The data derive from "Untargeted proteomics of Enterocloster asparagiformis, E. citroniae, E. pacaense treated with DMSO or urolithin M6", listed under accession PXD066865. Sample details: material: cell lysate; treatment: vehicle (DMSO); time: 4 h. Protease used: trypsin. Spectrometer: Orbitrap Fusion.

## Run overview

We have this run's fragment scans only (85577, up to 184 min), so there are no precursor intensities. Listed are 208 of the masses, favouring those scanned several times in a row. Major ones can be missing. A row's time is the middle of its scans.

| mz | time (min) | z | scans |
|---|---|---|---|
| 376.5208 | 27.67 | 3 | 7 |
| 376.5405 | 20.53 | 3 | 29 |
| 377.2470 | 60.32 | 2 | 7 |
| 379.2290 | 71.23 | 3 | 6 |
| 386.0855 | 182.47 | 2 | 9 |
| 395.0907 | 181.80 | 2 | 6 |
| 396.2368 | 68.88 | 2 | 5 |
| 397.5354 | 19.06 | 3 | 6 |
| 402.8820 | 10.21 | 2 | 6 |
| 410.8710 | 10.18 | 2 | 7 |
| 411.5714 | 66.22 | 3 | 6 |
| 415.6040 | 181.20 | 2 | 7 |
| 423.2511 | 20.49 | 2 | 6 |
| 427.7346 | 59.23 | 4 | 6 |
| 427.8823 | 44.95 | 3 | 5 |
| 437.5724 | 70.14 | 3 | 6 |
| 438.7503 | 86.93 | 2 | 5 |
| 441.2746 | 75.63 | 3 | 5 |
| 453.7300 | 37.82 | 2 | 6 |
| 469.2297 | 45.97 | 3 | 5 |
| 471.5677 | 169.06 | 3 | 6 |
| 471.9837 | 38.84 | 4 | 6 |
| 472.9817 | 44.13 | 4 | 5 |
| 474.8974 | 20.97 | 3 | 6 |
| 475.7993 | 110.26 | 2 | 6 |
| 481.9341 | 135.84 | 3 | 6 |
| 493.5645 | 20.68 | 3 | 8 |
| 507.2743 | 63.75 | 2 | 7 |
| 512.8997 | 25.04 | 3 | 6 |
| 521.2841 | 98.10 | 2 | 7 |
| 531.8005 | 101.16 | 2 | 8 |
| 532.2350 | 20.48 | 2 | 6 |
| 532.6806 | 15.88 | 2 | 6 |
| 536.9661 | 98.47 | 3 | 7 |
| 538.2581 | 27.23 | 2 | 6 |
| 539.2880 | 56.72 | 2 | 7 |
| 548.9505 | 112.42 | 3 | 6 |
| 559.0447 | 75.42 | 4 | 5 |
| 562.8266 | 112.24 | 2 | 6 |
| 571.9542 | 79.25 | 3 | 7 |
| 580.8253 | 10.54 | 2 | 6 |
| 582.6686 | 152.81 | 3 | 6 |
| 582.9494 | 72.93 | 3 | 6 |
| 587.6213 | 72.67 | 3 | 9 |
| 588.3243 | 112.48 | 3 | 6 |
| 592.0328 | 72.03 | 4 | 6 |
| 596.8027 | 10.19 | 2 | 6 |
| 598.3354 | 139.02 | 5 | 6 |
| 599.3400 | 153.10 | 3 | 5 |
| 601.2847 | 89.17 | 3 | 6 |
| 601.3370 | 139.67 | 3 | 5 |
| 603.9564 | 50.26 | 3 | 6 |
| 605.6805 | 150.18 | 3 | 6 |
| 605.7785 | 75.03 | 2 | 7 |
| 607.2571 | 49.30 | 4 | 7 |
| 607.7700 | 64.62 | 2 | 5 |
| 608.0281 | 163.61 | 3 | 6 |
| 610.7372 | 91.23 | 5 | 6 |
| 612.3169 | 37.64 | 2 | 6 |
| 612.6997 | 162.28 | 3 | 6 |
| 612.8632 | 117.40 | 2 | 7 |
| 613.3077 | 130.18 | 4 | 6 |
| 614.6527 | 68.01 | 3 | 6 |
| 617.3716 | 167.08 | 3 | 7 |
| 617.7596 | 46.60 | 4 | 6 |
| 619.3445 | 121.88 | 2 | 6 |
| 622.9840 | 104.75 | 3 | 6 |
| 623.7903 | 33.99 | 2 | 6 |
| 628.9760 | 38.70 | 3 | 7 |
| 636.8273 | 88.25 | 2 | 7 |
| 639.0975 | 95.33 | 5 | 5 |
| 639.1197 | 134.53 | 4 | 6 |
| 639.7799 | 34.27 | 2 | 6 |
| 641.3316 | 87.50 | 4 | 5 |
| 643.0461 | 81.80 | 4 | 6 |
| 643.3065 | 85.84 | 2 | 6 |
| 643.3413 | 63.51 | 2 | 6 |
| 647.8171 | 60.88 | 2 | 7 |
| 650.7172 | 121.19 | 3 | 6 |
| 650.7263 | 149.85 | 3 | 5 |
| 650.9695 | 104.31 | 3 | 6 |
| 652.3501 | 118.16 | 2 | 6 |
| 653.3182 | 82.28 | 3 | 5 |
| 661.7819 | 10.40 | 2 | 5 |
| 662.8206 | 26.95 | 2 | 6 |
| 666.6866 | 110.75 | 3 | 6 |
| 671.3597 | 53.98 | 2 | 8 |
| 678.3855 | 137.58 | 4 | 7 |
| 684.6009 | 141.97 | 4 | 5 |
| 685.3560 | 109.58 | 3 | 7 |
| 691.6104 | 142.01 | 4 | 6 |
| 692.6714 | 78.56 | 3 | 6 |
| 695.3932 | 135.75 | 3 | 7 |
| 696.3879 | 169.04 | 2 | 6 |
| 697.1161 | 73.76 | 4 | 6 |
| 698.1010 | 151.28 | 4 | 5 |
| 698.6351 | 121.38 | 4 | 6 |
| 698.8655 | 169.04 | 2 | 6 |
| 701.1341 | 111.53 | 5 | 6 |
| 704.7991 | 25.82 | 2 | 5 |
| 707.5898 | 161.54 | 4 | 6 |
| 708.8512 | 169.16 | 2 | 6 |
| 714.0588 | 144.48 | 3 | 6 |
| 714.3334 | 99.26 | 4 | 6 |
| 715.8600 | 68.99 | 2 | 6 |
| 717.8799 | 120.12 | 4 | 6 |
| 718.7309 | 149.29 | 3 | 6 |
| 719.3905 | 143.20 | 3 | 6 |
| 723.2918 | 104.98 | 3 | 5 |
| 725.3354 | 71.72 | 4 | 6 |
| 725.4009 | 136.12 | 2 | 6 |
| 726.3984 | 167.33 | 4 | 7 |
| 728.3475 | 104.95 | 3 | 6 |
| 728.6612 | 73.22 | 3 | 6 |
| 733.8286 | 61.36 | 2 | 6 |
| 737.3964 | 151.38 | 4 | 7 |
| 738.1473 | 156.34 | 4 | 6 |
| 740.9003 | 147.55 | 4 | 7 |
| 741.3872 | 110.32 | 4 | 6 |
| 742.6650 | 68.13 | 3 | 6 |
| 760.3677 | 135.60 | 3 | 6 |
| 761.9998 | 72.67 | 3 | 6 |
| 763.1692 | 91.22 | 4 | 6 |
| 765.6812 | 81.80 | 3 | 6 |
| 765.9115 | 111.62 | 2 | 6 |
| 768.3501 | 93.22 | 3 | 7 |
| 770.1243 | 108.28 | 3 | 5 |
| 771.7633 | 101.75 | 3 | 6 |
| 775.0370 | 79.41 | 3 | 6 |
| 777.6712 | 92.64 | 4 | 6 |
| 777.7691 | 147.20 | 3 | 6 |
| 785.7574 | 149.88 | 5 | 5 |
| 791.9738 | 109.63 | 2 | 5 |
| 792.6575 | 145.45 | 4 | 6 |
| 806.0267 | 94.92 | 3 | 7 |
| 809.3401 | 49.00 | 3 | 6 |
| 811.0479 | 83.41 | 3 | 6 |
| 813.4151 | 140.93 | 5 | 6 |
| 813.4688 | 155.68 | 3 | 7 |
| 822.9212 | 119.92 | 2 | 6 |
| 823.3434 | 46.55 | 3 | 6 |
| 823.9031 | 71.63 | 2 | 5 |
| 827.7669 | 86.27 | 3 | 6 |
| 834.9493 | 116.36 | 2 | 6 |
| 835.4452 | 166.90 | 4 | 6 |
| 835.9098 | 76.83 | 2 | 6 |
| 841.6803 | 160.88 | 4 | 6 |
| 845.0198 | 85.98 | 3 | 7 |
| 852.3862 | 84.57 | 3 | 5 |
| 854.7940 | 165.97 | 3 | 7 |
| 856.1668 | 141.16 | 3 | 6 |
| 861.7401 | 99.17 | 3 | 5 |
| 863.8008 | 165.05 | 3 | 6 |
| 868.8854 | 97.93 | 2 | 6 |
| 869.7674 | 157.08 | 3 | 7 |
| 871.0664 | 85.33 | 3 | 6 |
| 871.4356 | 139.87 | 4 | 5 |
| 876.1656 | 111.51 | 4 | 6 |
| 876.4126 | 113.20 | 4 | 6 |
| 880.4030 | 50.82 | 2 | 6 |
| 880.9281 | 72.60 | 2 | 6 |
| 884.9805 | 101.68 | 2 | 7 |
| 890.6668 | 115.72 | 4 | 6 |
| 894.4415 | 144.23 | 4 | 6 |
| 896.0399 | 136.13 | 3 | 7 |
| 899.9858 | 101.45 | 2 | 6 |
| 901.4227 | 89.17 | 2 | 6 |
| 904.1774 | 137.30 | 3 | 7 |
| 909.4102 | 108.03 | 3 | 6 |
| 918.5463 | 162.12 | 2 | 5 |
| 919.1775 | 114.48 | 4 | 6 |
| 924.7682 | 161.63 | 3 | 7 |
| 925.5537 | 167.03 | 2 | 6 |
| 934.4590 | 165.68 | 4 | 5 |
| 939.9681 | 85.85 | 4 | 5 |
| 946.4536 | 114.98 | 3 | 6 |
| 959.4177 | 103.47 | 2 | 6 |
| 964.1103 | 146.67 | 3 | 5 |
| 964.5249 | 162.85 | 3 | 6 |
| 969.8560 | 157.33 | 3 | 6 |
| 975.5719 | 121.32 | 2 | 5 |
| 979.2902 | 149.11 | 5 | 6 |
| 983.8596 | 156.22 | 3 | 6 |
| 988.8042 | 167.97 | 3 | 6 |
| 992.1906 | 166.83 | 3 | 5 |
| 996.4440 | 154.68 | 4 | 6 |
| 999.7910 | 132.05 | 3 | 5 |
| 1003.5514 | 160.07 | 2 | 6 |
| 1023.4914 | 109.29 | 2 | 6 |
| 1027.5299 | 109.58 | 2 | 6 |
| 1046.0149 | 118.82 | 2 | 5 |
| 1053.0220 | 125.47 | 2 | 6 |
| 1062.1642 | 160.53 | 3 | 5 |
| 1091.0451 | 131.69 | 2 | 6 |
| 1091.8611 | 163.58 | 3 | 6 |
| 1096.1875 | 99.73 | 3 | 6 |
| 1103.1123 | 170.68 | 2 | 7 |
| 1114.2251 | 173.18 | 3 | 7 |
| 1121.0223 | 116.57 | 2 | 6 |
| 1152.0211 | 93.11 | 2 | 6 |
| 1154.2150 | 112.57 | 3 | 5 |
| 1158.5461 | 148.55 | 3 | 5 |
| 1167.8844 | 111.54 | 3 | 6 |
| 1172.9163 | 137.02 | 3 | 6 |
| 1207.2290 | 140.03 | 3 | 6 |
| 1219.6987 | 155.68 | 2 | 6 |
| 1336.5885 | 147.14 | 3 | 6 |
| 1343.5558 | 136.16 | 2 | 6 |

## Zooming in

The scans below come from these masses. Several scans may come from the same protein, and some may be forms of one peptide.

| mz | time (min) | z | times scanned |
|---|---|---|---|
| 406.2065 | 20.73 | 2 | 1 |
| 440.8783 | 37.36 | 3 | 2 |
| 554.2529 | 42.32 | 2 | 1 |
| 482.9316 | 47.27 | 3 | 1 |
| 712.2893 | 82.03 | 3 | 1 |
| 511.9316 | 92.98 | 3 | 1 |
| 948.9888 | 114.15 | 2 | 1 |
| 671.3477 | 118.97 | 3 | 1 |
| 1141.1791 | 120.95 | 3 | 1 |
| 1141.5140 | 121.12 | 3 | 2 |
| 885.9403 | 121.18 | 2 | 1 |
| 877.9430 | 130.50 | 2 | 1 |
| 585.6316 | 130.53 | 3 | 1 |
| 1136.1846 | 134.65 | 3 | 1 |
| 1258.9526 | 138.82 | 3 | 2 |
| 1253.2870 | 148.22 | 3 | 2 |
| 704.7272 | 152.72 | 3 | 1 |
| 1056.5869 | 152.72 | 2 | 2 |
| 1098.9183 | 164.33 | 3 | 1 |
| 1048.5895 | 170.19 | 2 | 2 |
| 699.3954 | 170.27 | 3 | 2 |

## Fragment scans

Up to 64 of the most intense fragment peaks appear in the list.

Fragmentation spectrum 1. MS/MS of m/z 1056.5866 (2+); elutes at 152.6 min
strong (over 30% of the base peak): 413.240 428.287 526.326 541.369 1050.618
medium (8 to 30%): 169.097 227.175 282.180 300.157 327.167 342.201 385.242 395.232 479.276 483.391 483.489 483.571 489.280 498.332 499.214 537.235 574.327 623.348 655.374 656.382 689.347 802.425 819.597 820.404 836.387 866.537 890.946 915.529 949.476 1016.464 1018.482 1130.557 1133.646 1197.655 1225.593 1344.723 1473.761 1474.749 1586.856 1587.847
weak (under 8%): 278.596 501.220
Annotated peaks: 428.287 = y4, 541.369 = y5 +I, 866.537 = y8 +PLD, 1050.618 = y10 +PS, 1197.655 = y11 +M[Oxidation], 1344.723 = y12 +F, 1473.761 = y13 +E, 1586.856 = y14 +I, 227.175 = b2 +LL, 342.201 = b3 +D, 413.240 = b4 +A, 526.326 = b5 +I, 915.529 = b8 +IEF, 395.232 = b4-H2O, 385.242 = a4, 498.332 = a5, 169.097 = int. PA, 282.180 = int. IPA, 300.157 = int. LDA, 537.235 = int. IEFM[Oxidation], 1587.847 = y14 isotope
First choice: LLDAIIEFM[Oxidation]PSPLDIPAIK (near certain, 99%)
Source protein: Elongation factor G (fusA, C0D873, [Clostridium] asparagiforme)

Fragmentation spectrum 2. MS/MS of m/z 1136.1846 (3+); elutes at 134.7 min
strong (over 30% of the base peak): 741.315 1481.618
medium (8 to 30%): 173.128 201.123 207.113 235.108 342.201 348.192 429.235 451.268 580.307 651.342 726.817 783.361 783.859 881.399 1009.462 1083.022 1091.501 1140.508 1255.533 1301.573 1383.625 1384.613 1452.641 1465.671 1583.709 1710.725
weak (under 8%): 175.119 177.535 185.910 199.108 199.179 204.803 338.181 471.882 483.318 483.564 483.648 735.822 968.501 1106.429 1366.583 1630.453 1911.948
Annotated peaks: 175.119 = y1 +R, 338.181 = y2 +Y, 451.268 = y3 +L, 580.307 = y4 +E, 651.342 = y5 +A, 881.399 = y7 +DD, 1009.462 = y8 +Q, 1140.508 = y9 +M, 1255.533 = y10 +D, 1481.618 = y12 +PE, 741.315 = y12++, 235.108 = b2 +AY, 348.192 = b3 +I, 1383.625 = b12, 735.822 = b13++ +S, 1583.709 = b14 +I, 1366.583 = b12-NH3, 1452.641 = b13-H2O, 726.817 = b13-H2O++, 783.361 = b14-H2O++, 783.859 = b14-NH3++, 207.113 = a2, 173.128 = int. IS-CO, 201.123 = int. IS, 342.201 = int. IID, 429.235 = int. DISI
First choice: AYIYNDDKGDDISIIDIPEDMQDDAELYR as its M+1 isotope (near certain, 99%)
Source protein: Elongation factor G (fusA, C0D873, [Clostridium] asparagiforme)

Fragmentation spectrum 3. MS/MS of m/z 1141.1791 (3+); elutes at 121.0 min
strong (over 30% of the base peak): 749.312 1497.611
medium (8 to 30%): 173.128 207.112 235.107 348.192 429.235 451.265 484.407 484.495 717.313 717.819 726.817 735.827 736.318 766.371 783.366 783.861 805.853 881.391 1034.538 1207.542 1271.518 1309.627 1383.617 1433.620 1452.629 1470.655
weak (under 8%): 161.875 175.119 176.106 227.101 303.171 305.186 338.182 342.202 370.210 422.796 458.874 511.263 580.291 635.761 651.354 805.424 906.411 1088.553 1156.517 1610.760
Annotated peaks: 175.119 = y1 +R, 338.182 = y2 +Y, 451.265 = y3 +L, 651.354 = y5 +AE, 766.371 = y6 +D, 881.391 = y7 +D, 1156.517 = y9 +M[Oxidation]Q, 1271.518 = y10 +D, 1497.611 = y12 +PE, 749.312 = y12++, 805.853 = y13++ +I, 235.107 = b2 +AY, 348.192 = b3 +I, 511.263 = b4 +Y, 635.761 = b11++, 1383.617 = b12 +I, 1470.655 = b13 +S, 735.827 = b13++, 906.411 = b16++ +IID, 1433.620 = y12-CH4SO, 717.313 = y12-CH4SO++, 1452.629 = b13-H2O, 726.817 = b13-H2O++, 783.366 = b14-H2O++, 783.861 = b14-NH3++, 207.112 = a2, 227.101 = int. PE, 342.202 = int. IID, 429.235 = int. DISI, 717.819 = y12-CH4SO++ isotope
First choice: AYIYNDDKGDDISIIDIPEDM[Oxidation]QDDAELYR (near certain, 99%)
Source protein: Elongation factor G (fusA, C0D873, [Clostridium] asparagiforme)

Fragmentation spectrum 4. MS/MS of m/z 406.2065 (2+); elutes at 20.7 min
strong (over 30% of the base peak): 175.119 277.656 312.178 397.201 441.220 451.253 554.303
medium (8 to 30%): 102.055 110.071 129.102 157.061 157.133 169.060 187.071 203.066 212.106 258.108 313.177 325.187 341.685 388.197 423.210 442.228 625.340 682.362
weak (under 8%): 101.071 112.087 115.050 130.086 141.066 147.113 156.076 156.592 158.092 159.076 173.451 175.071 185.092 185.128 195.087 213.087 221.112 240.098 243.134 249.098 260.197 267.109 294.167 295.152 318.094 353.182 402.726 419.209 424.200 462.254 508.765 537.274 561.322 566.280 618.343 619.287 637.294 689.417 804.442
Annotated peaks: 175.119 = y1 +R, 312.178 = y2 +H, 441.220 = y3 +E, 554.303 = y4 +L, 277.656 = y4++, 625.340 = y5 +A, 313.177 = y5++, 682.362 = y6 +G, 341.685 = y6++, 187.071 = b2 +EG, 258.108 = b3 +A, 637.294 = b6 +LEH, 158.092 = y1-NH3, 294.167 = y2-H2O, 295.152 = y2-NH3, 423.210 = y3-H2O, 537.274 = y4-NH3, 169.060 = b2-H2O, 240.098 = b3-H2O, 353.182 = b4-H2O, 619.287 = b6-H2O, 102.055 = a1, 159.076 = a2, 397.201 = prec-H2O++, 157.133 = int. AL-CO, 185.128 = int. AL, 243.134 = int. LE, 249.098 = int. EH-H2O, 267.109 = int. EH, 110.071 = Imm-H, 112.087 = Imm-R-NH3
First choice: EGALEHR (near certain, 99%)
Source protein: Elongation factor G (fusA, C0D873, [Clostridium] asparagiforme)

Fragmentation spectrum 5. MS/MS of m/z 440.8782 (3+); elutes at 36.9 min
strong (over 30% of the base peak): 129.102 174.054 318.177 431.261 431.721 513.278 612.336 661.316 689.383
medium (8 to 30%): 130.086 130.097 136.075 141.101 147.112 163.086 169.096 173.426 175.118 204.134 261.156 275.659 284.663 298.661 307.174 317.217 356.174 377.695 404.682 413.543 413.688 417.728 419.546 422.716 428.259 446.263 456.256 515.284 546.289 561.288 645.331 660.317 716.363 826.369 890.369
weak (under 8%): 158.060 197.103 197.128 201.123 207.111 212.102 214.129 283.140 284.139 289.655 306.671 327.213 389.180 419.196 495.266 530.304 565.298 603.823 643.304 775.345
Annotated peaks: 147.112 = y1 +K, 204.134 = y2 +G, 261.156 = y3 +G, 318.177 = y4 +G, 431.261 = y5 +I, 546.289 = y6 +D, 661.316 = y7 +D, 404.682 = y8++ +M[Oxidation], 214.129 = b2 +GR, 327.213 = b3 +I, 456.256 = b4 +E, 513.278 = b5 +G, 660.317 = b6 +M[Oxidation], 775.345 = b7 +D, 890.369 = b8 +D, 129.102 = y1-H2O, 130.086 = y1-NH3, 643.304 = y7-H2O, 197.103 = b2-NH3, 495.266 = b5-H2O, 826.369 = b8-CH4SO, 428.259 = a4, 419.546 = prec-CH4SO+++
First choice: GRIEGM[Oxidation]DDIGGGK (near certain, 99%)
Source protein: Elongation factor G (fusA, C0D873, [Clostridium] asparagiforme)

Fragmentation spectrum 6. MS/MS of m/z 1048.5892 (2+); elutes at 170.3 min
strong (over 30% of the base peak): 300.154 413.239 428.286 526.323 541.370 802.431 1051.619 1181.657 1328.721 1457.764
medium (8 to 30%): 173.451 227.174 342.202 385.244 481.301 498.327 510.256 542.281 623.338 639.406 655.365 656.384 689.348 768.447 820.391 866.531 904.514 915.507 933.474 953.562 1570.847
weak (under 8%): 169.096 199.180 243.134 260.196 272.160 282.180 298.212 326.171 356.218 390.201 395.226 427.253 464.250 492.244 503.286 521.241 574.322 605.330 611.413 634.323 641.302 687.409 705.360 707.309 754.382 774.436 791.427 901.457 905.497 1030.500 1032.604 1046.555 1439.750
Compared with scan 1, the neutral mass is about 15.99 Da lighter. Recurring here: that scan's b2, b3, b4, b5, y4, y5 and y8. Moved by the same mass: that scan's y11 to 1181.657, y12 to 1328.721, y13 to 1457.764, y14 to 1570.847.
Annotated peaks: 260.196 = y2 +IK, 428.286 = y4 +PA, 541.370 = y5 +I, 866.531 = y8 +PLD, 953.562 = y9 +S, 1181.657 = y11 +MP, 1328.721 = y12 +F, 1457.764 = y13 +E, 1570.847 = y14 +I, 227.174 = b2 +LL, 342.202 = b3 +D, 413.239 = b4 +A, 526.323 = b5 +I, 639.406 = b6 +I, 768.447 = b7 +E, 915.507 = b8 +F, 1046.555 = b9 +M, 1032.604 = y10-H2O, 1439.750 = y13-H2O, 395.226 = b4-H2O, 199.180 = a2, 385.244 = a4, 498.327 = a5, 611.413 = a6, 169.096 = int. PA, 243.134 = int. IE, 282.180 = int. IPA, 298.212 = int. AII, 300.154 = int. LDA, 326.171 = int. PLD, 356.218 = int. IIE, 390.201 = int. IEF, 427.253 = int. AIIE, 503.286 = int. IIEF, 510.256 = int. PSPLD, 521.241 = int. IEFM, 623.338 = int. PSPLDI
First choice: LLDAIIEFMPSPLDIPAIK (near certain, 99%)
Source protein: Elongation factor G (fusA, C0D873, [Clostridium] asparagiforme)

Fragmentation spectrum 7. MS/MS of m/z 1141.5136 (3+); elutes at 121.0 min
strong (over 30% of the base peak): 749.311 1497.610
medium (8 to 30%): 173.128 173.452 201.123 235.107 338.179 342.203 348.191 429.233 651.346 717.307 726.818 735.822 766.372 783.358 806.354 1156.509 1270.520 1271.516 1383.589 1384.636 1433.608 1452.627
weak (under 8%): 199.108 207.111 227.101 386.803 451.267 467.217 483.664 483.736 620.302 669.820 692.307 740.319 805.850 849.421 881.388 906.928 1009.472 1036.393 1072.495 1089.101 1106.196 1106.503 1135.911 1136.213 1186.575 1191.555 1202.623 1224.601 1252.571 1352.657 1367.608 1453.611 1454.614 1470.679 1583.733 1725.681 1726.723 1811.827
Annotated peaks: 338.179 = y2 +YR, 451.267 = y3 +L, 651.346 = y5 +AE, 766.372 = y6 +D, 881.388 = y7 +D, 1009.472 = y8 +Q, 1156.509 = y9 +M[Oxidation], 1271.516 = y10 +D, 1497.610 = y12 +PE, 749.311 = y12++, 805.850 = y13++ +I, 235.107 = b2 +AY, 348.191 = b3 +I, 740.319 = b6 +YND, 1270.520 = b11, 1383.589 = b12 +I, 692.307 = b12++, 735.822 = b13++ +S, 1583.733 = b14 +I, 1811.827 = b16 +ID, 1433.608 = y12-CH4SO, 717.307 = y12-CH4SO++, 1452.627 = b13-H2O, 1453.611 = b13-NH3, 726.818 = b13-H2O++, 783.358 = b14-H2O++, 207.111 = a2, 173.128 = int. IS-CO, 199.108 = int. PE-CO, 201.123 = int. IS, 227.101 = int. PE, 342.203 = int. IID, 429.233 = int. DISI, 806.354 = y13++ isotope, 1454.614 = b13-NH3 isotope
First choice: AYIYNDDKGDDISIIDIPEDM[Oxidation]QDDAELYR as its M+1 isotope (near certain, 99%)
Source protein: Elongation factor G (fusA, C0D873, [Clostridium] asparagiforme)

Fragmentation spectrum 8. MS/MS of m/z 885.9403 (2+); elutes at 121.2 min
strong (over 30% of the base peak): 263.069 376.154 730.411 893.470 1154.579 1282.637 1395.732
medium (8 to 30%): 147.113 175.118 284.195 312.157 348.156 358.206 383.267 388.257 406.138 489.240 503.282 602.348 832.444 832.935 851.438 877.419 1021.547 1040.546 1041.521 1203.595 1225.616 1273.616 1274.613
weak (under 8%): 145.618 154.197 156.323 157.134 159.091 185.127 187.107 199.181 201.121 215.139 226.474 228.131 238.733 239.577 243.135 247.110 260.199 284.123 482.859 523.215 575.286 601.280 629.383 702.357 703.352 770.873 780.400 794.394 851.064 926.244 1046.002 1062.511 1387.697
Annotated peaks: 147.113 = y1 +K, 260.199 = y2 +I, 388.257 = y3 +Q, 503.282 = y4 +D, 602.348 = y5 +V, 730.411 = y7 +GA, 893.470 = y8 +Y, 1040.546 = y9 +F, 1154.579 = y10 +N, 1225.616 = y11 +A, 1282.637 = y12 +G, 1395.732 = y13 +L, 263.069 = b2 +M[Oxidation]D, 376.154 = b3 +I, 489.240 = b4 +L, 312.157 = b3-CH4SO, 348.156 = a3, 877.419 = prec-NH3++, 284.195 = int. ILG
First choice: M[Oxidation]DILGANFYGAVDQIK (near certain, 99%)
Source protein: Elongation factor G (fusA, C0D873, [Clostridium] asparagiforme)

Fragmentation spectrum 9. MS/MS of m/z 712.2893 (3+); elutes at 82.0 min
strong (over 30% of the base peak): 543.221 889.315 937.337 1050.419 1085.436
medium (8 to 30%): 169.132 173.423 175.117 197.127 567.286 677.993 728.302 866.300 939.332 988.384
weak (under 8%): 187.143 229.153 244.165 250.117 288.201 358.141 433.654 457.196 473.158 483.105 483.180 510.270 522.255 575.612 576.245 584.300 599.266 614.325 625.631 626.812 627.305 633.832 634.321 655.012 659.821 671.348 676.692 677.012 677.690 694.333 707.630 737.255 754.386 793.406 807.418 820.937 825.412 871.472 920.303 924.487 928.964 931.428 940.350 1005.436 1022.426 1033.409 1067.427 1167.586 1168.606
Annotated peaks: 175.117 = y1 +R, 510.270 = y4 +TAY, 567.286 = y5 +G, 728.302 = y6 +C[+58.0055], 889.315 = y7 +C[+58.0055], 988.384 = y8 +V, 1085.436 = y9 +P, 543.221 = y9++, 576.245 = b5, 737.255 = b6 +C[+58.0055], 866.300 = b7 +E, 433.654 = b7++, 937.337 = b8 +A, 1050.419 = b9 +I, 1067.427 = y9-H2O, 920.303 = b8-NH3, 1022.426 = a9, 169.132 = int. PV-CO, 197.127 = int. PV, 358.141 = int. PVC[+58.0055]
First choice: KATC[+58.0055]NC[+58.0055]EAIPVC[+58.0055]C[+58.0055]GTAYR (very likely, 90%)
Source protein: Elongation factor G (fusA, C0D873, [Clostridium] asparagiforme)

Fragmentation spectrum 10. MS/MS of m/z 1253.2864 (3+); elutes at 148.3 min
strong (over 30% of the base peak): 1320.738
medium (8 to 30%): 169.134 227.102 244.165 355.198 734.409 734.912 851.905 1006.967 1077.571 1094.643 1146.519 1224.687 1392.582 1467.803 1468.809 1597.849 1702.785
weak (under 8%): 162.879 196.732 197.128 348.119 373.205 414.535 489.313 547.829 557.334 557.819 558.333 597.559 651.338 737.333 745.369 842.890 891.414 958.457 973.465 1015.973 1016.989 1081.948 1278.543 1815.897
Annotated peaks: 244.165 = y2 +PK, 373.205 = y3 +E, 557.334 = y5 +AI, 1094.643 = y10, 547.829 = y10++, 1320.738 = y12 +PE, 1467.803 = y13 +F, 734.409 = y13++, 745.369 = b8, 1278.543 = b12, 1392.582 = b13 +N, 1015.973 = b19++, 355.198 = y3-H2O, 842.890 = b16-NH3++, 1006.967 = b19-H2O++, 169.134 = int. PV-CO, 197.128 = int. PV, 227.102 = int. PE, 348.119 = int. ESM, 734.912 = y13++ isotope, 1468.809 = y13 isotope
First choice: VTGTGDTIC[+58.0055]DEKNPVILESMEFPEPVIDIAIEPK (very likely, 90%)
Source protein: Elongation factor G (fusA, C0D873, [Clostridium] asparagiforme)

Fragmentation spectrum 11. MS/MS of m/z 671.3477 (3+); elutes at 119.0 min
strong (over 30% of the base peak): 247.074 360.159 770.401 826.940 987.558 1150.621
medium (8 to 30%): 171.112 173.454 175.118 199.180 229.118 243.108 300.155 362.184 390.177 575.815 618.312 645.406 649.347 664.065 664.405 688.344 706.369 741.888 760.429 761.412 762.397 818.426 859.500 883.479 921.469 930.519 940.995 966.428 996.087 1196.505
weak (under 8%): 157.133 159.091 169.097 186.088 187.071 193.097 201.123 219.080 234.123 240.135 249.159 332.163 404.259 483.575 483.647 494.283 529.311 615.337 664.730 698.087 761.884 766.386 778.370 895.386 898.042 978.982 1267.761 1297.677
Annotated peaks: 175.118 = y1 +R, 404.259 = y3 +KT, 645.406 = y5 +QI, 760.429 = y6 +D, 859.500 = y7 +V, 987.558 = y9 +GA, 494.283 = y9++, 1150.621 = y10 +Y, 575.815 = y10++, 1297.677 = y11 +F, 649.347 = y11++, 706.369 = y12++ +N, 741.888 = y13++ +A, 770.401 = y14++ +G, 826.940 = y15++ +L, 883.479 = y16++ +I, 940.995 = y17++ +D, 247.074 = b2 +MD, 360.159 = b3 +I, 761.884 = y14-NH3++, 818.426 = y15-NH3++, 219.080 = a2, 332.163 = a3, 171.112 = int. LG, 186.088 = int. AN, 201.123 = int. DI-CO, 229.118 = int. DI, 243.108 = int. GAN, 390.177 = int. GANF
First choice: MDILGANFYGAVDQIKTR (near certain, 99%)
Source protein: Elongation factor G (fusA, C0D873, [Clostridium] asparagiforme)

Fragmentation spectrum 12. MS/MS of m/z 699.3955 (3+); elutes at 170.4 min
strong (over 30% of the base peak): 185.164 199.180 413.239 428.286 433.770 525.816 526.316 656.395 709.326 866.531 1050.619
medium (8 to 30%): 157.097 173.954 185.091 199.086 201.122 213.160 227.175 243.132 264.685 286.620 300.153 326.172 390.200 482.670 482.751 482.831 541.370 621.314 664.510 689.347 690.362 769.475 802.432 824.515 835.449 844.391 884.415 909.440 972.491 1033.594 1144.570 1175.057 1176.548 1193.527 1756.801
The same neutral mass as scan 6, in a different charge state and at about the same time. Recurring here: that scan's b2, b4, b5, y4, y5 and y8.
Annotated peaks: 428.286 = y4, 541.370 = y5 +I, 656.395 = y6 +D, 769.475 = y7 +L, 866.531 = y8 +P, 433.770 = y8++, 1050.619 = y10 +PS, 525.816 = y10++, 227.175 = b2 +LL, 413.239 = b4 +DA, 526.316 = b5 +I, 1033.594 = y10-NH3, 199.180 = a2, 157.097 = int. PS-CO, 185.091 = int. PS, 243.132 = int. IE, 300.153 = int. LDA, 326.172 = int. PLD, 390.200 = int. IEF
First choice: LLDAIIEFMPSPLDIPAIK (near certain, 99%)
Source protein: Elongation factor G (fusA, C0D873, [Clostridium] asparagiforme)

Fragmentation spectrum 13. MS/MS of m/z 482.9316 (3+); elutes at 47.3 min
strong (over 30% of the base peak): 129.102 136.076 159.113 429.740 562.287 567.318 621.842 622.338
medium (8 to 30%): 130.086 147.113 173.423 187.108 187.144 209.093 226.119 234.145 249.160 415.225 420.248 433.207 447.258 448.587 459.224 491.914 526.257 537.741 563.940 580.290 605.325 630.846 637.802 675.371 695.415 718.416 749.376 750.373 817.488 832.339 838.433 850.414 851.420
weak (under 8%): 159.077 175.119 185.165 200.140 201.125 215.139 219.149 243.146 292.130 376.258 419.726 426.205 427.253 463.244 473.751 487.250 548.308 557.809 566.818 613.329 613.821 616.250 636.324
Annotated peaks: 147.113 = y1 +K, 376.258 = y3 +TK, 605.325 = y5 +ND, 718.416 = y6 +L, 817.488 = y7 +V, 566.818 = y9++ +EK[Carboxymethyl], 630.846 = y10++ +Q, 187.108 = b2 +SV, 129.102 = y1-H2O, 130.086 = y1-NH3, 557.809 = y9-H2O++, 621.842 = y10-H2O++, 622.338 = y10-NH3++, 426.205 = b4-H2O, 159.113 = a2, 459.224 = int. NDTK
First choice: SVQEK[Carboxymethyl]VLNDTKK (likely, 75%)
Source protein: Elongation factor G (fusA, C0D873, [Clostridium] asparagiforme), if the peptide is right

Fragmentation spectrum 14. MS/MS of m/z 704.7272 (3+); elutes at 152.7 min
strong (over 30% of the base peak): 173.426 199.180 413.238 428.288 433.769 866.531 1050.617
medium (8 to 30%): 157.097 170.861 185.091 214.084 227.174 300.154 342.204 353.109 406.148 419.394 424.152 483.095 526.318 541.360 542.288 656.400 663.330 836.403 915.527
Same neutral mass as scan 1, at another charge and at about the same time. Recurring here: scan 1's b3, b4, b5, b8, y4, y5, y8 and y10.
Annotated peaks: 428.288 = y4, 541.360 = y5 +I, 656.400 = y6 +D, 866.531 = y8 +PL, 433.769 = y8++, 1050.617 = y10 +PS, 227.174 = b2 +LL, 342.204 = b3 +D, 413.238 = b4 +A, 526.318 = b5 +I, 915.527 = b8 +IEF, 199.180 = a2, 157.097 = int. PS-CO, 185.091 = int. PS, 300.154 = int. LDA, 424.152 = int. EFM[Oxidation]
First choice: LLDAIIEFM[Oxidation]PSPLDIPAIK (near certain, 99%)
Source protein: Elongation factor G (fusA, C0D873, [Clostridium] asparagiforme)

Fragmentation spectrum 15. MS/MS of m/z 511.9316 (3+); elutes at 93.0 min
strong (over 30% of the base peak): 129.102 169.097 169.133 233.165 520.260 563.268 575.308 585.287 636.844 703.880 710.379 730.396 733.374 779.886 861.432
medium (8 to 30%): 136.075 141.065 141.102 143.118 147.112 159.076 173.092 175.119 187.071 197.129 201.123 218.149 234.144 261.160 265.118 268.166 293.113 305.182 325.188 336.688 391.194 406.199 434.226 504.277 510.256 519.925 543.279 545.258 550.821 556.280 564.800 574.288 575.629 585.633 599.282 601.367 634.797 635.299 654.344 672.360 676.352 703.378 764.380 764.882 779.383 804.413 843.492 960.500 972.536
Annotated peaks: 147.112 = y1 +K, 234.144 = y2 +S, 305.182 = y3 +A, 434.226 = y4 +E, 563.268 = y5 +E, 676.352 = y6 +I, 733.374 = y7 +G, 804.413 = y8 +A, 861.432 = y9 +G, 960.500 = y10 +V, 564.800 = y12++ +PA, 293.113 = b2 +EY, 406.199 = b3 +I, 574.288 = b5 +PA, 129.102 = y1-H2O, 545.258 = y5-H2O, 556.280 = b5-H2O, 265.118 = a2, 268.166 = int. PAV, 325.188 = int. PAVG, 136.075 = Imm-Y
First choice: EYIPAVGAGIEEASK (near certain, 99%)
Source protein: Elongation factor G (fusA, C0D873, [Clostridium] asparagiforme)

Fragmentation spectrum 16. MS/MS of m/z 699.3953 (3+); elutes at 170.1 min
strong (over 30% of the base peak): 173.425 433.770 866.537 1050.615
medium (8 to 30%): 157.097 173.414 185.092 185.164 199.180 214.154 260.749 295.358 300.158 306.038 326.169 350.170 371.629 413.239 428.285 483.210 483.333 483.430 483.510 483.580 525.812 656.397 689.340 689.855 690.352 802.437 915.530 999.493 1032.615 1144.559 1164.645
Same neutral mass as scan 6, at another charge and at about the same time. Shared peaks include scan 6's b4, y4 and y8.
Annotated peaks: 428.285 = y4, 656.397 = y6 +DI, 866.537 = y8 +PL, 433.770 = y8++, 1050.615 = y10 +PS, 525.812 = y10++, 413.239 = b4, 1032.615 = y10-H2O, 1164.645 = y11-NH3, 199.180 = a2, 157.097 = int. PS-CO, 185.092 = int. PS, 326.169 = int. PLD
First choice: LLDAIIEFMPSPLDIPAIK (very likely, 90%)
Source protein: Elongation factor G (fusA, C0D873, [Clostridium] asparagiforme)

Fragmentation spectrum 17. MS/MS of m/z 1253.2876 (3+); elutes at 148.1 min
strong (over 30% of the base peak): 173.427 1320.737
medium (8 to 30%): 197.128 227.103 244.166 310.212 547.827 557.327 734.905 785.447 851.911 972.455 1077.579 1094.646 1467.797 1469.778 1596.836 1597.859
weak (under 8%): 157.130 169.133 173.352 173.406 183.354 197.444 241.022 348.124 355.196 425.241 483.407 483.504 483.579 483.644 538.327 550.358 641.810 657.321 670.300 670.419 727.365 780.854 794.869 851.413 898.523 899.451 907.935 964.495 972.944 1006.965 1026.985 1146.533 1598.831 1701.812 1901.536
Same precursor as scan 10 and at about the same time. The peaks in common include scan 10's y2, y5, y10, y10++, y12 and y13.
Annotated peaks: 244.166 = y2 +PK, 557.327 = y5 +AIE, 670.419 = y6 +I, 785.447 = y7 +D, 898.523 = y8 +I, 1094.646 = y10 +PV, 547.827 = y10++, 1320.737 = y12 +PE, 1467.797 = y13 +F, 1596.836 = y14 +E, 794.869 = b15++, 1701.812 = b16 +I, 851.413 = b16++, 907.935 = b17++ +L, 972.455 = b18++ +E, 355.196 = y3-H2O, 899.451 = y16-NH3++, 727.365 = b8-H2O, 1006.965 = b19-H2O++, 169.133 = int. PV-CO, 197.128 = int. PV, 227.103 = int. PE, 310.212 = int. PVI, 348.124 = int. ESM, 425.241 = int. PVID, 538.327 = int. PVIDI, 851.911 = b16++ isotope
First choice: VTGTGDTIC[+58.0055]DEKNPVILESMEFPEPVIDIAIEPK (very likely, 90%)
Source protein: Elongation factor G (fusA, C0D873, [Clostridium] asparagiforme)

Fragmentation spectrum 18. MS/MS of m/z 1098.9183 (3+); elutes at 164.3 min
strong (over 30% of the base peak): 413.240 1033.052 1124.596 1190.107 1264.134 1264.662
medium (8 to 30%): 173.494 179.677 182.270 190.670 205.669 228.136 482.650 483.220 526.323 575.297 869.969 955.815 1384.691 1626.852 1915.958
Annotated peaks: 869.969 = y16++, 1124.596 = y21++, 1190.107 = y22++ +M, 1384.691 = y25++ +IEF, 413.240 = b4, 526.323 = b5 +I
First choice: LLDAIIEFMPSPLDIPAIKGVDLEGNEVER as its M+1 isotope (toss-up, 60%)
Source protein: Elongation factor G (fusA, C0D873, [Clostridium] asparagiforme), if the peptide is right

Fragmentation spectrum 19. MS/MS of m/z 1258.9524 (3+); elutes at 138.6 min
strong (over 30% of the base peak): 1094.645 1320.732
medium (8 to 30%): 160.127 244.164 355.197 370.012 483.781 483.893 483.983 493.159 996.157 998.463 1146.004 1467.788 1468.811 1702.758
Annotated peaks: 244.164 = y2 +PK, 1094.645 = y10, 1320.732 = y12 +PE, 1467.788 = y13 +F, 355.197 = y3-H2O, 493.159 = int. ESM[+15.9949]E
First choice: VTGTGDTIC[+58.0055]DEKNPVILESM[+15.9949]EFPEPVIDIAIEPK as its M+1 isotope (toss-up, 60%)
Source protein: Elongation factor G (fusA, C0D873, [Clostridium] asparagiforme), if the peptide is right

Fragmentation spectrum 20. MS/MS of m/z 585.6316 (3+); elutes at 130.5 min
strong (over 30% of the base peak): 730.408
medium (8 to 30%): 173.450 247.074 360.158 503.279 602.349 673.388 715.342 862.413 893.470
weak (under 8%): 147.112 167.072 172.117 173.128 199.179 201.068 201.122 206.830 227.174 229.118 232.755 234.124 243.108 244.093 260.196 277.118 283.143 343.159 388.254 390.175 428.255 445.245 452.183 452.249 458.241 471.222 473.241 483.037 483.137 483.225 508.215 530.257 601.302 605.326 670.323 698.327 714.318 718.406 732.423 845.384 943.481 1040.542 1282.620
Relative to scan 8, this peptide measures about 15.99 Da lighter. Shared peaks include scan 8's y1, y2, y3, y4, y5, y7, y8 and y9. Moved by the same mass: that scan's b2 to 247.074, b3 to 360.158, b4 to 473.241.
Annotated peaks: 147.112 = y1 +K, 260.196 = y2 +I, 388.254 = y3 +Q, 503.279 = y4 +D, 602.349 = y5 +V, 673.388 = y6 +A, 730.408 = y7 +G, 893.470 = y8 +Y, 1040.542 = y9 +F, 247.074 = b2 +MD, 360.158 = b3 +I, 473.241 = b4 +L, 530.257 = b5 +G, 601.302 = b6 +A, 715.342 = b7 +N, 862.413 = b8 +F, 845.384 = b8-NH3, 445.245 = a4, 199.179 = int. IL-CO, 201.122 = int. DI-CO, 227.174 = int. IL, 229.118 = int. DI, 243.108 = int. GAN, 244.093 = int. DQ, 343.159 = int. VDQ, 390.175 = int. GANF
First choice: MDILGANFYGAVDQIK (near certain, 99%)
Source protein: Elongation factor G (fusA, C0D873, [Clostridium] asparagiforme)

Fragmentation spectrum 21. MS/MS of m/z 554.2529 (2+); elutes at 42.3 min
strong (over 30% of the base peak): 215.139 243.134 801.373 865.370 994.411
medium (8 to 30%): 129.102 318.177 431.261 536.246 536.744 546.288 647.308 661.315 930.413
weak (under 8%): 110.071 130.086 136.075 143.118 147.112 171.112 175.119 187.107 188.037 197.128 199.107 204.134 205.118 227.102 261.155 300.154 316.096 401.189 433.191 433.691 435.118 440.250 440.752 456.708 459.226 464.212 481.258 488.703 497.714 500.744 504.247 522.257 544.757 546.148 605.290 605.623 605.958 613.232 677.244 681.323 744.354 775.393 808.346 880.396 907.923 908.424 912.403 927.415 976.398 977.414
Relative to scan 5, this peptide measures about 213.12 Da lighter. Recurring here: that scan's y1, y2, y3, y4, y5, y6 and y7. Moved by the same mass: that scan's b4 to 243.134 (b2 here), b5 to 300.154 (b3 here), b8 to 677.244 (b6 here).
Annotated peaks: 147.112 = y1 +K, 204.134 = y2 +G, 261.155 = y3 +G, 318.177 = y4 +G, 431.261 = y5 +I, 546.288 = y6 +D, 661.315 = y7 +D, 808.346 = y8 +M[Oxidation], 865.370 = y9 +G, 433.191 = y9++, 994.411 = y10 +E, 497.714 = y10++, 243.134 = b2 +IE, 300.154 = b3 +G, 677.244 = b6 +M[Oxidation]DD, 129.102 = y1-H2O, 130.086 = y1-NH3, 187.107 = y2-NH3, 744.354 = y8-CH4SO, 801.373 = y9-CH4SO, 401.189 = y9-CH4SO++, 930.413 = y10-CH4SO, 976.398 = y10-H2O, 488.703 = y10-H2O++, 215.139 = a2, 143.118 = int. IG-CO, 171.112 = int. IG, 435.118 = int. GM[Oxidation]DD
First choice: IEGM[Oxidation]DDIGGGK (near certain, 99%)
Source protein: Elongation factor G (fusA, C0D873, [Clostridium] asparagiforme)

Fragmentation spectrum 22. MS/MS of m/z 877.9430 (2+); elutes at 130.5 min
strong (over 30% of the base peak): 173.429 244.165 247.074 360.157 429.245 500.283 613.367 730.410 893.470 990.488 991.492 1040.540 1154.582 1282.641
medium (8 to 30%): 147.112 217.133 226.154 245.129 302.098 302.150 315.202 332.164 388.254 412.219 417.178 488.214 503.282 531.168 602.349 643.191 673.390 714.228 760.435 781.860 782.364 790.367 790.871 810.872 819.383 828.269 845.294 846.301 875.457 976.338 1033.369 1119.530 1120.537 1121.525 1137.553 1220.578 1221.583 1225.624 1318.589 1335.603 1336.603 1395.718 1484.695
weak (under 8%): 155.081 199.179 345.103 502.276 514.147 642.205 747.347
Same neutral mass as scan 20, at another charge and at about the same time. Shared peaks include scan 20's y1, y3, y4, y5, y6, y7, y8 and y9.
Annotated peaks: 147.112 = y1 +K, 388.254 = y3 +QI, 503.282 = y4 +D, 602.349 = y5 +V, 673.390 = y6 +A, 730.410 = y7 +G, 893.470 = y8 +Y, 1040.540 = y9 +F, 1154.582 = y10 +N, 1225.624 = y11 +A, 1282.641 = y12 +G, 1395.718 = y13 +L, 247.074 = b2 +MD, 360.157 = b3 +I, 875.457 = y8-H2O, 1137.553 = y10-NH3, 332.164 = a3
First choice: MDILGANFYGAVDQIK (near certain, 99%)
Source protein: Elongation factor G (fusA, C0D873, [Clostridium] asparagiforme)
Looks chimeric with: ADDNDEANFGPFDTEDDFLANAPK, charge 3, m/z 876.71; its peaks: 244.165 = y2, 302.098 = b3, 315.202 = y3, 429.245 = y4, 500.283 = y5, 531.168 = b5, 613.367 = y6, 760.435 = y7, 845.294 = b8, 990.488 = y9, 1119.530 = y10, 1220.578 = y11, 1335.603 = y12

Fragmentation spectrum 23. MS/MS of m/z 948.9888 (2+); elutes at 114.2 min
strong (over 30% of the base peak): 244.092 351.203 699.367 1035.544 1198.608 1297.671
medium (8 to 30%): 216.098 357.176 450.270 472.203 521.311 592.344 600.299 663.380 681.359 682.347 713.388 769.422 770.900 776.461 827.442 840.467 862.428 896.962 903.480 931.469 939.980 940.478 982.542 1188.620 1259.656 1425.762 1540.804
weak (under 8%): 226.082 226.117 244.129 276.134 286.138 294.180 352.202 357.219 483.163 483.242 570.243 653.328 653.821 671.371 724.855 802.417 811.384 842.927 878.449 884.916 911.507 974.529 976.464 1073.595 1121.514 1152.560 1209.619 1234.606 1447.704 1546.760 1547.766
Annotated peaks: 294.180 = y2 +FK, 351.203 = y3 +G, 450.270 = y4 +V, 521.311 = y5 +A, 592.344 = y6 +A, 663.380 = y7 +A, 776.461 = y8 +I, 1035.544 = y11 +SGD, 1198.608 = y12 +Y, 1297.671 = y13 +V, 1425.762 = y14 +K, 713.388 = y14++, 1540.804 = y15 +D, 770.900 = y15++, 827.442 = y16++ +L, 244.092 = b2 +NE, 357.176 = b3 +L, 472.203 = b4 +D, 600.299 = b5 +K, 699.367 = b6 +V, 862.428 = b7 +Y, 1121.514 = b10 +SGD, 1234.606 = b11 +I, 653.328 = b12++ +A, 1447.704 = b14 +AA, 1546.760 = b15 +V, 226.082 = b2-H2O, 681.359 = b6-H2O, 682.347 = b6-NH3, 216.098 = a2, 671.371 = a6, 939.980 = prec-H2O++, 940.478 = prec-NH3++, 244.129 = int. DK, 286.138 = int. GDI, 1547.766 = b15 isotope
First choice: NELDKVYSGDIAAAVGFK (near certain, 99%)
Source protein: Elongation factor G (fusA, C0D873, [Clostridium] asparagiforme)
Looks chimeric with: FQTYVADVAAQALNTSAK, charge 2, m/z 949.49; its peaks: 276.134 = b2, 974.529 = y10, 1073.595 = y11, 1188.620 = y12, 1259.656 = y13

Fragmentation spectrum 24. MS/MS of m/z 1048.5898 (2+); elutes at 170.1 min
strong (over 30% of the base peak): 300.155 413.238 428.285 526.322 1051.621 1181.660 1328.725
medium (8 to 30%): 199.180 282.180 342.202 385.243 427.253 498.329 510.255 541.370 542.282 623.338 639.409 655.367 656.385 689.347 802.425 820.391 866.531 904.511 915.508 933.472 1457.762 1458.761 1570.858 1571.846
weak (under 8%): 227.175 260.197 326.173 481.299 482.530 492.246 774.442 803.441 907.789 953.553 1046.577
Same neutral mass as scan 12, at another charge and at about the same time. Recurring here: scan 12's b2, b4, b5, y4, y5 and y8.
Annotated peaks: 260.197 = y2 +IK, 428.285 = y4 +PA, 541.370 = y5 +I, 866.531 = y8 +PLD, 953.553 = y9 +S, 1181.660 = y11 +MP, 1328.725 = y12 +F, 1457.762 = y13 +E, 1570.858 = y14 +I, 227.175 = b2 +LL, 342.202 = b3 +D, 413.238 = b4 +A, 526.322 = b5 +I, 639.409 = b6 +I, 915.508 = b8 +EF, 199.180 = a2, 385.243 = a4, 498.329 = a5, 282.180 = int. IPA, 300.155 = int. LDA, 326.173 = int. PLD, 427.253 = int. AIIE, 510.255 = int. PSPLD, 623.338 = int. PSPLDI, 1458.761 = y13 isotope
First choice: LLDAIIEFMPSPLDIPAIK (near certain, 99%)
Source protein: Elongation factor G (fusA, C0D873, [Clostridium] asparagiforme)

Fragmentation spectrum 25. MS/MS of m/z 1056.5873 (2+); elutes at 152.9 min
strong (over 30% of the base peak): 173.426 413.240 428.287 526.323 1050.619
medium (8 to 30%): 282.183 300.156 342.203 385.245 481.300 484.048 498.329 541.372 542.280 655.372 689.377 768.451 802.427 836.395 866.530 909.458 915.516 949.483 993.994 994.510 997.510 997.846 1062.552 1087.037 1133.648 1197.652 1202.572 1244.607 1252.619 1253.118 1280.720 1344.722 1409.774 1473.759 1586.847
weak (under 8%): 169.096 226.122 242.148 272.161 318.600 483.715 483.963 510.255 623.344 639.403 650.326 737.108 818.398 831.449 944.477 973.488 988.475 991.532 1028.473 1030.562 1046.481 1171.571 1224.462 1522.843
The same neutral mass as scan 14, in a different charge state and at about the same time. The peaks in common include scan 14's b3, b4, b5, b8, y4, y5, y8 and y10.
Annotated peaks: 428.287 = y4, 541.372 = y5 +I, 866.530 = y8 +PLD, 1050.619 = y10 +PS, 1197.652 = y11 +M[Oxidation], 1344.722 = y12 +F, 1473.759 = y13 +E, 1586.847 = y14 +I, 342.203 = b3 +LLD, 413.240 = b4 +A, 526.323 = b5 +I, 639.403 = b6 +I, 768.451 = b7 +E, 915.516 = b8 +F, 1062.552 = b9 +M[Oxidation], 1133.648 = y11-CH4SO, 1280.720 = y12-CH4SO, 1409.774 = y13-CH4SO, 1522.843 = y14-CH4SO, 991.532 = y18-NH3++, 385.245 = a4, 498.329 = a5, 169.096 = int. PA, 282.183 = int. IPA, 300.156 = int. LDA, 510.255 = int. PSPLD, 623.344 = int. PSPLDI
First choice: LLDAIIEFM[Oxidation]PSPLDIPAIK (near certain, 99%)
Source protein: Elongation factor G (fusA, C0D873, [Clostridium] asparagiforme)

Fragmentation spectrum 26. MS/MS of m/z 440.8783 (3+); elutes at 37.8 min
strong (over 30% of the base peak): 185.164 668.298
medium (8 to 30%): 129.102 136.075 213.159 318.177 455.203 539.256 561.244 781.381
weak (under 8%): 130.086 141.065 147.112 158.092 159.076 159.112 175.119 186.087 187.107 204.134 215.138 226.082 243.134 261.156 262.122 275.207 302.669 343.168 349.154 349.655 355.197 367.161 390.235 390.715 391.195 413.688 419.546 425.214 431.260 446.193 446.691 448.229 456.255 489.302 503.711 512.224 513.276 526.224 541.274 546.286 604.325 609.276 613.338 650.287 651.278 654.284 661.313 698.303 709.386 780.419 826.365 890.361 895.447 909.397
Same precursor as scan 5. Recurring here: scan 5's b8, y1, y2, y3, y4, y5, y6 and y7.
Annotated peaks: 147.112 = y1 +K, 204.134 = y2 +G, 261.156 = y3 +G, 318.177 = y4 +G, 431.260 = y5 +I, 546.286 = y6 +D, 661.313 = y7 +D, 456.255 = b4, 513.276 = b5 +G, 890.361 = b8 +M[Oxidation]DD, 129.102 = y1-H2O, 130.086 = y1-NH3, 187.107 = y2-NH3, 826.365 = b8-CH4SO, 419.546 = prec-CH4SO+++
First choice: GRIEGM[Oxidation]DDIGGGK (very likely, 90%)
Source protein: Elongation factor G (fusA, C0D873, [Clostridium] asparagiforme)
Looks chimeric with: VIENSYR, charge 2, m/z 440.73; its peaks: 175.119 = y1, 213.159 = b2, 425.214 = y3, 539.256 = y4, 668.298 = y5, 781.381 = y6

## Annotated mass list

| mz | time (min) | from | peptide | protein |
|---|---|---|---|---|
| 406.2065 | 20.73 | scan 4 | EGALEHR | fusA |
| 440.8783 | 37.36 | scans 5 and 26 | GRIEGM[Oxidation]DDIGGGK | fusA |
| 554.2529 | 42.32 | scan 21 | IEGM[Oxidation]DDIGGGK | fusA |
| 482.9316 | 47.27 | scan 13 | SVQEK[Carboxymethyl]VLNDTKK (uncertain) | fusA, if the peptide is right |
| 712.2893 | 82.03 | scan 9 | KATC[+58.0055]NC[+58.0055]EAIPVC[+58.0055]C[+58.0055]GTAYR | fusA |
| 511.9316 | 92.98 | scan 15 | EYIPAVGAGIEEASK | fusA |
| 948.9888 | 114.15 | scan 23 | NELDKVYSGDIAAAVGFK | fusA |
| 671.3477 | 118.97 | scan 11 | MDILGANFYGAVDQIKTR | fusA |
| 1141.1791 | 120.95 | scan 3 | AYIYNDDKGDDISIIDIPEDM[Oxidation]QDDAELYR | fusA |
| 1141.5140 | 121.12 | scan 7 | AYIYNDDKGDDISIIDIPEDM[Oxidation]QDDAELYR as its M+1 isotope | fusA |
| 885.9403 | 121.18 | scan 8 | M[Oxidation]DILGANFYGAVDQIK | fusA |
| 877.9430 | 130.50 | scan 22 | MDILGANFYGAVDQIK | fusA |
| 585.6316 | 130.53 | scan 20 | MDILGANFYGAVDQIK | fusA |
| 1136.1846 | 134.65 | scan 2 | AYIYNDDKGDDISIIDIPEDMQDDAELYR as its M+1 isotope | fusA |
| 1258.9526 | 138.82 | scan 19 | VTGTGDTIC[+58.0055]DEKNPVILESM[+15.9949]EFPEPVIDIAIEPK as its M+1 isotope (uncertain) | fusA, if the peptide is right |
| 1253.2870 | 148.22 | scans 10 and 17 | VTGTGDTIC[+58.0055]DEKNPVILESMEFPEPVIDIAIEPK | fusA |
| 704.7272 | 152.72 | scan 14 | LLDAIIEFM[Oxidation]PSPLDIPAIK | fusA |
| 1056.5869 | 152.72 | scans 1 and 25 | LLDAIIEFM[Oxidation]PSPLDIPAIK | fusA |
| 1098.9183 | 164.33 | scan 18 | LLDAIIEFMPSPLDIPAIKGVDLEGNEVER as its M+1 isotope (uncertain) | fusA, if the peptide is right |
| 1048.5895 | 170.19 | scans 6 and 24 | LLDAIIEFMPSPLDIPAIK | fusA |
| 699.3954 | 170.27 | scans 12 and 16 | LLDAIIEFMPSPLDIPAIK | fusA |

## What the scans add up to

- Scans 1, 2, 3, 4, 5, 6, 7, 8, 9, 10, 11, 12, 14, 15, 16, 17, 20, 21, 22, 23, 24, 25 and 26: 11 peptides of Elongation factor G (fusA, C0D873, [Clostridium] asparagiforme). These scans cover residues 67-73, 134-151, 180-208, 243-260, 267-285, 359-410, 533-547 and 625-637 of its 689 residues. Scans 13, 18 and 19 may belong here too.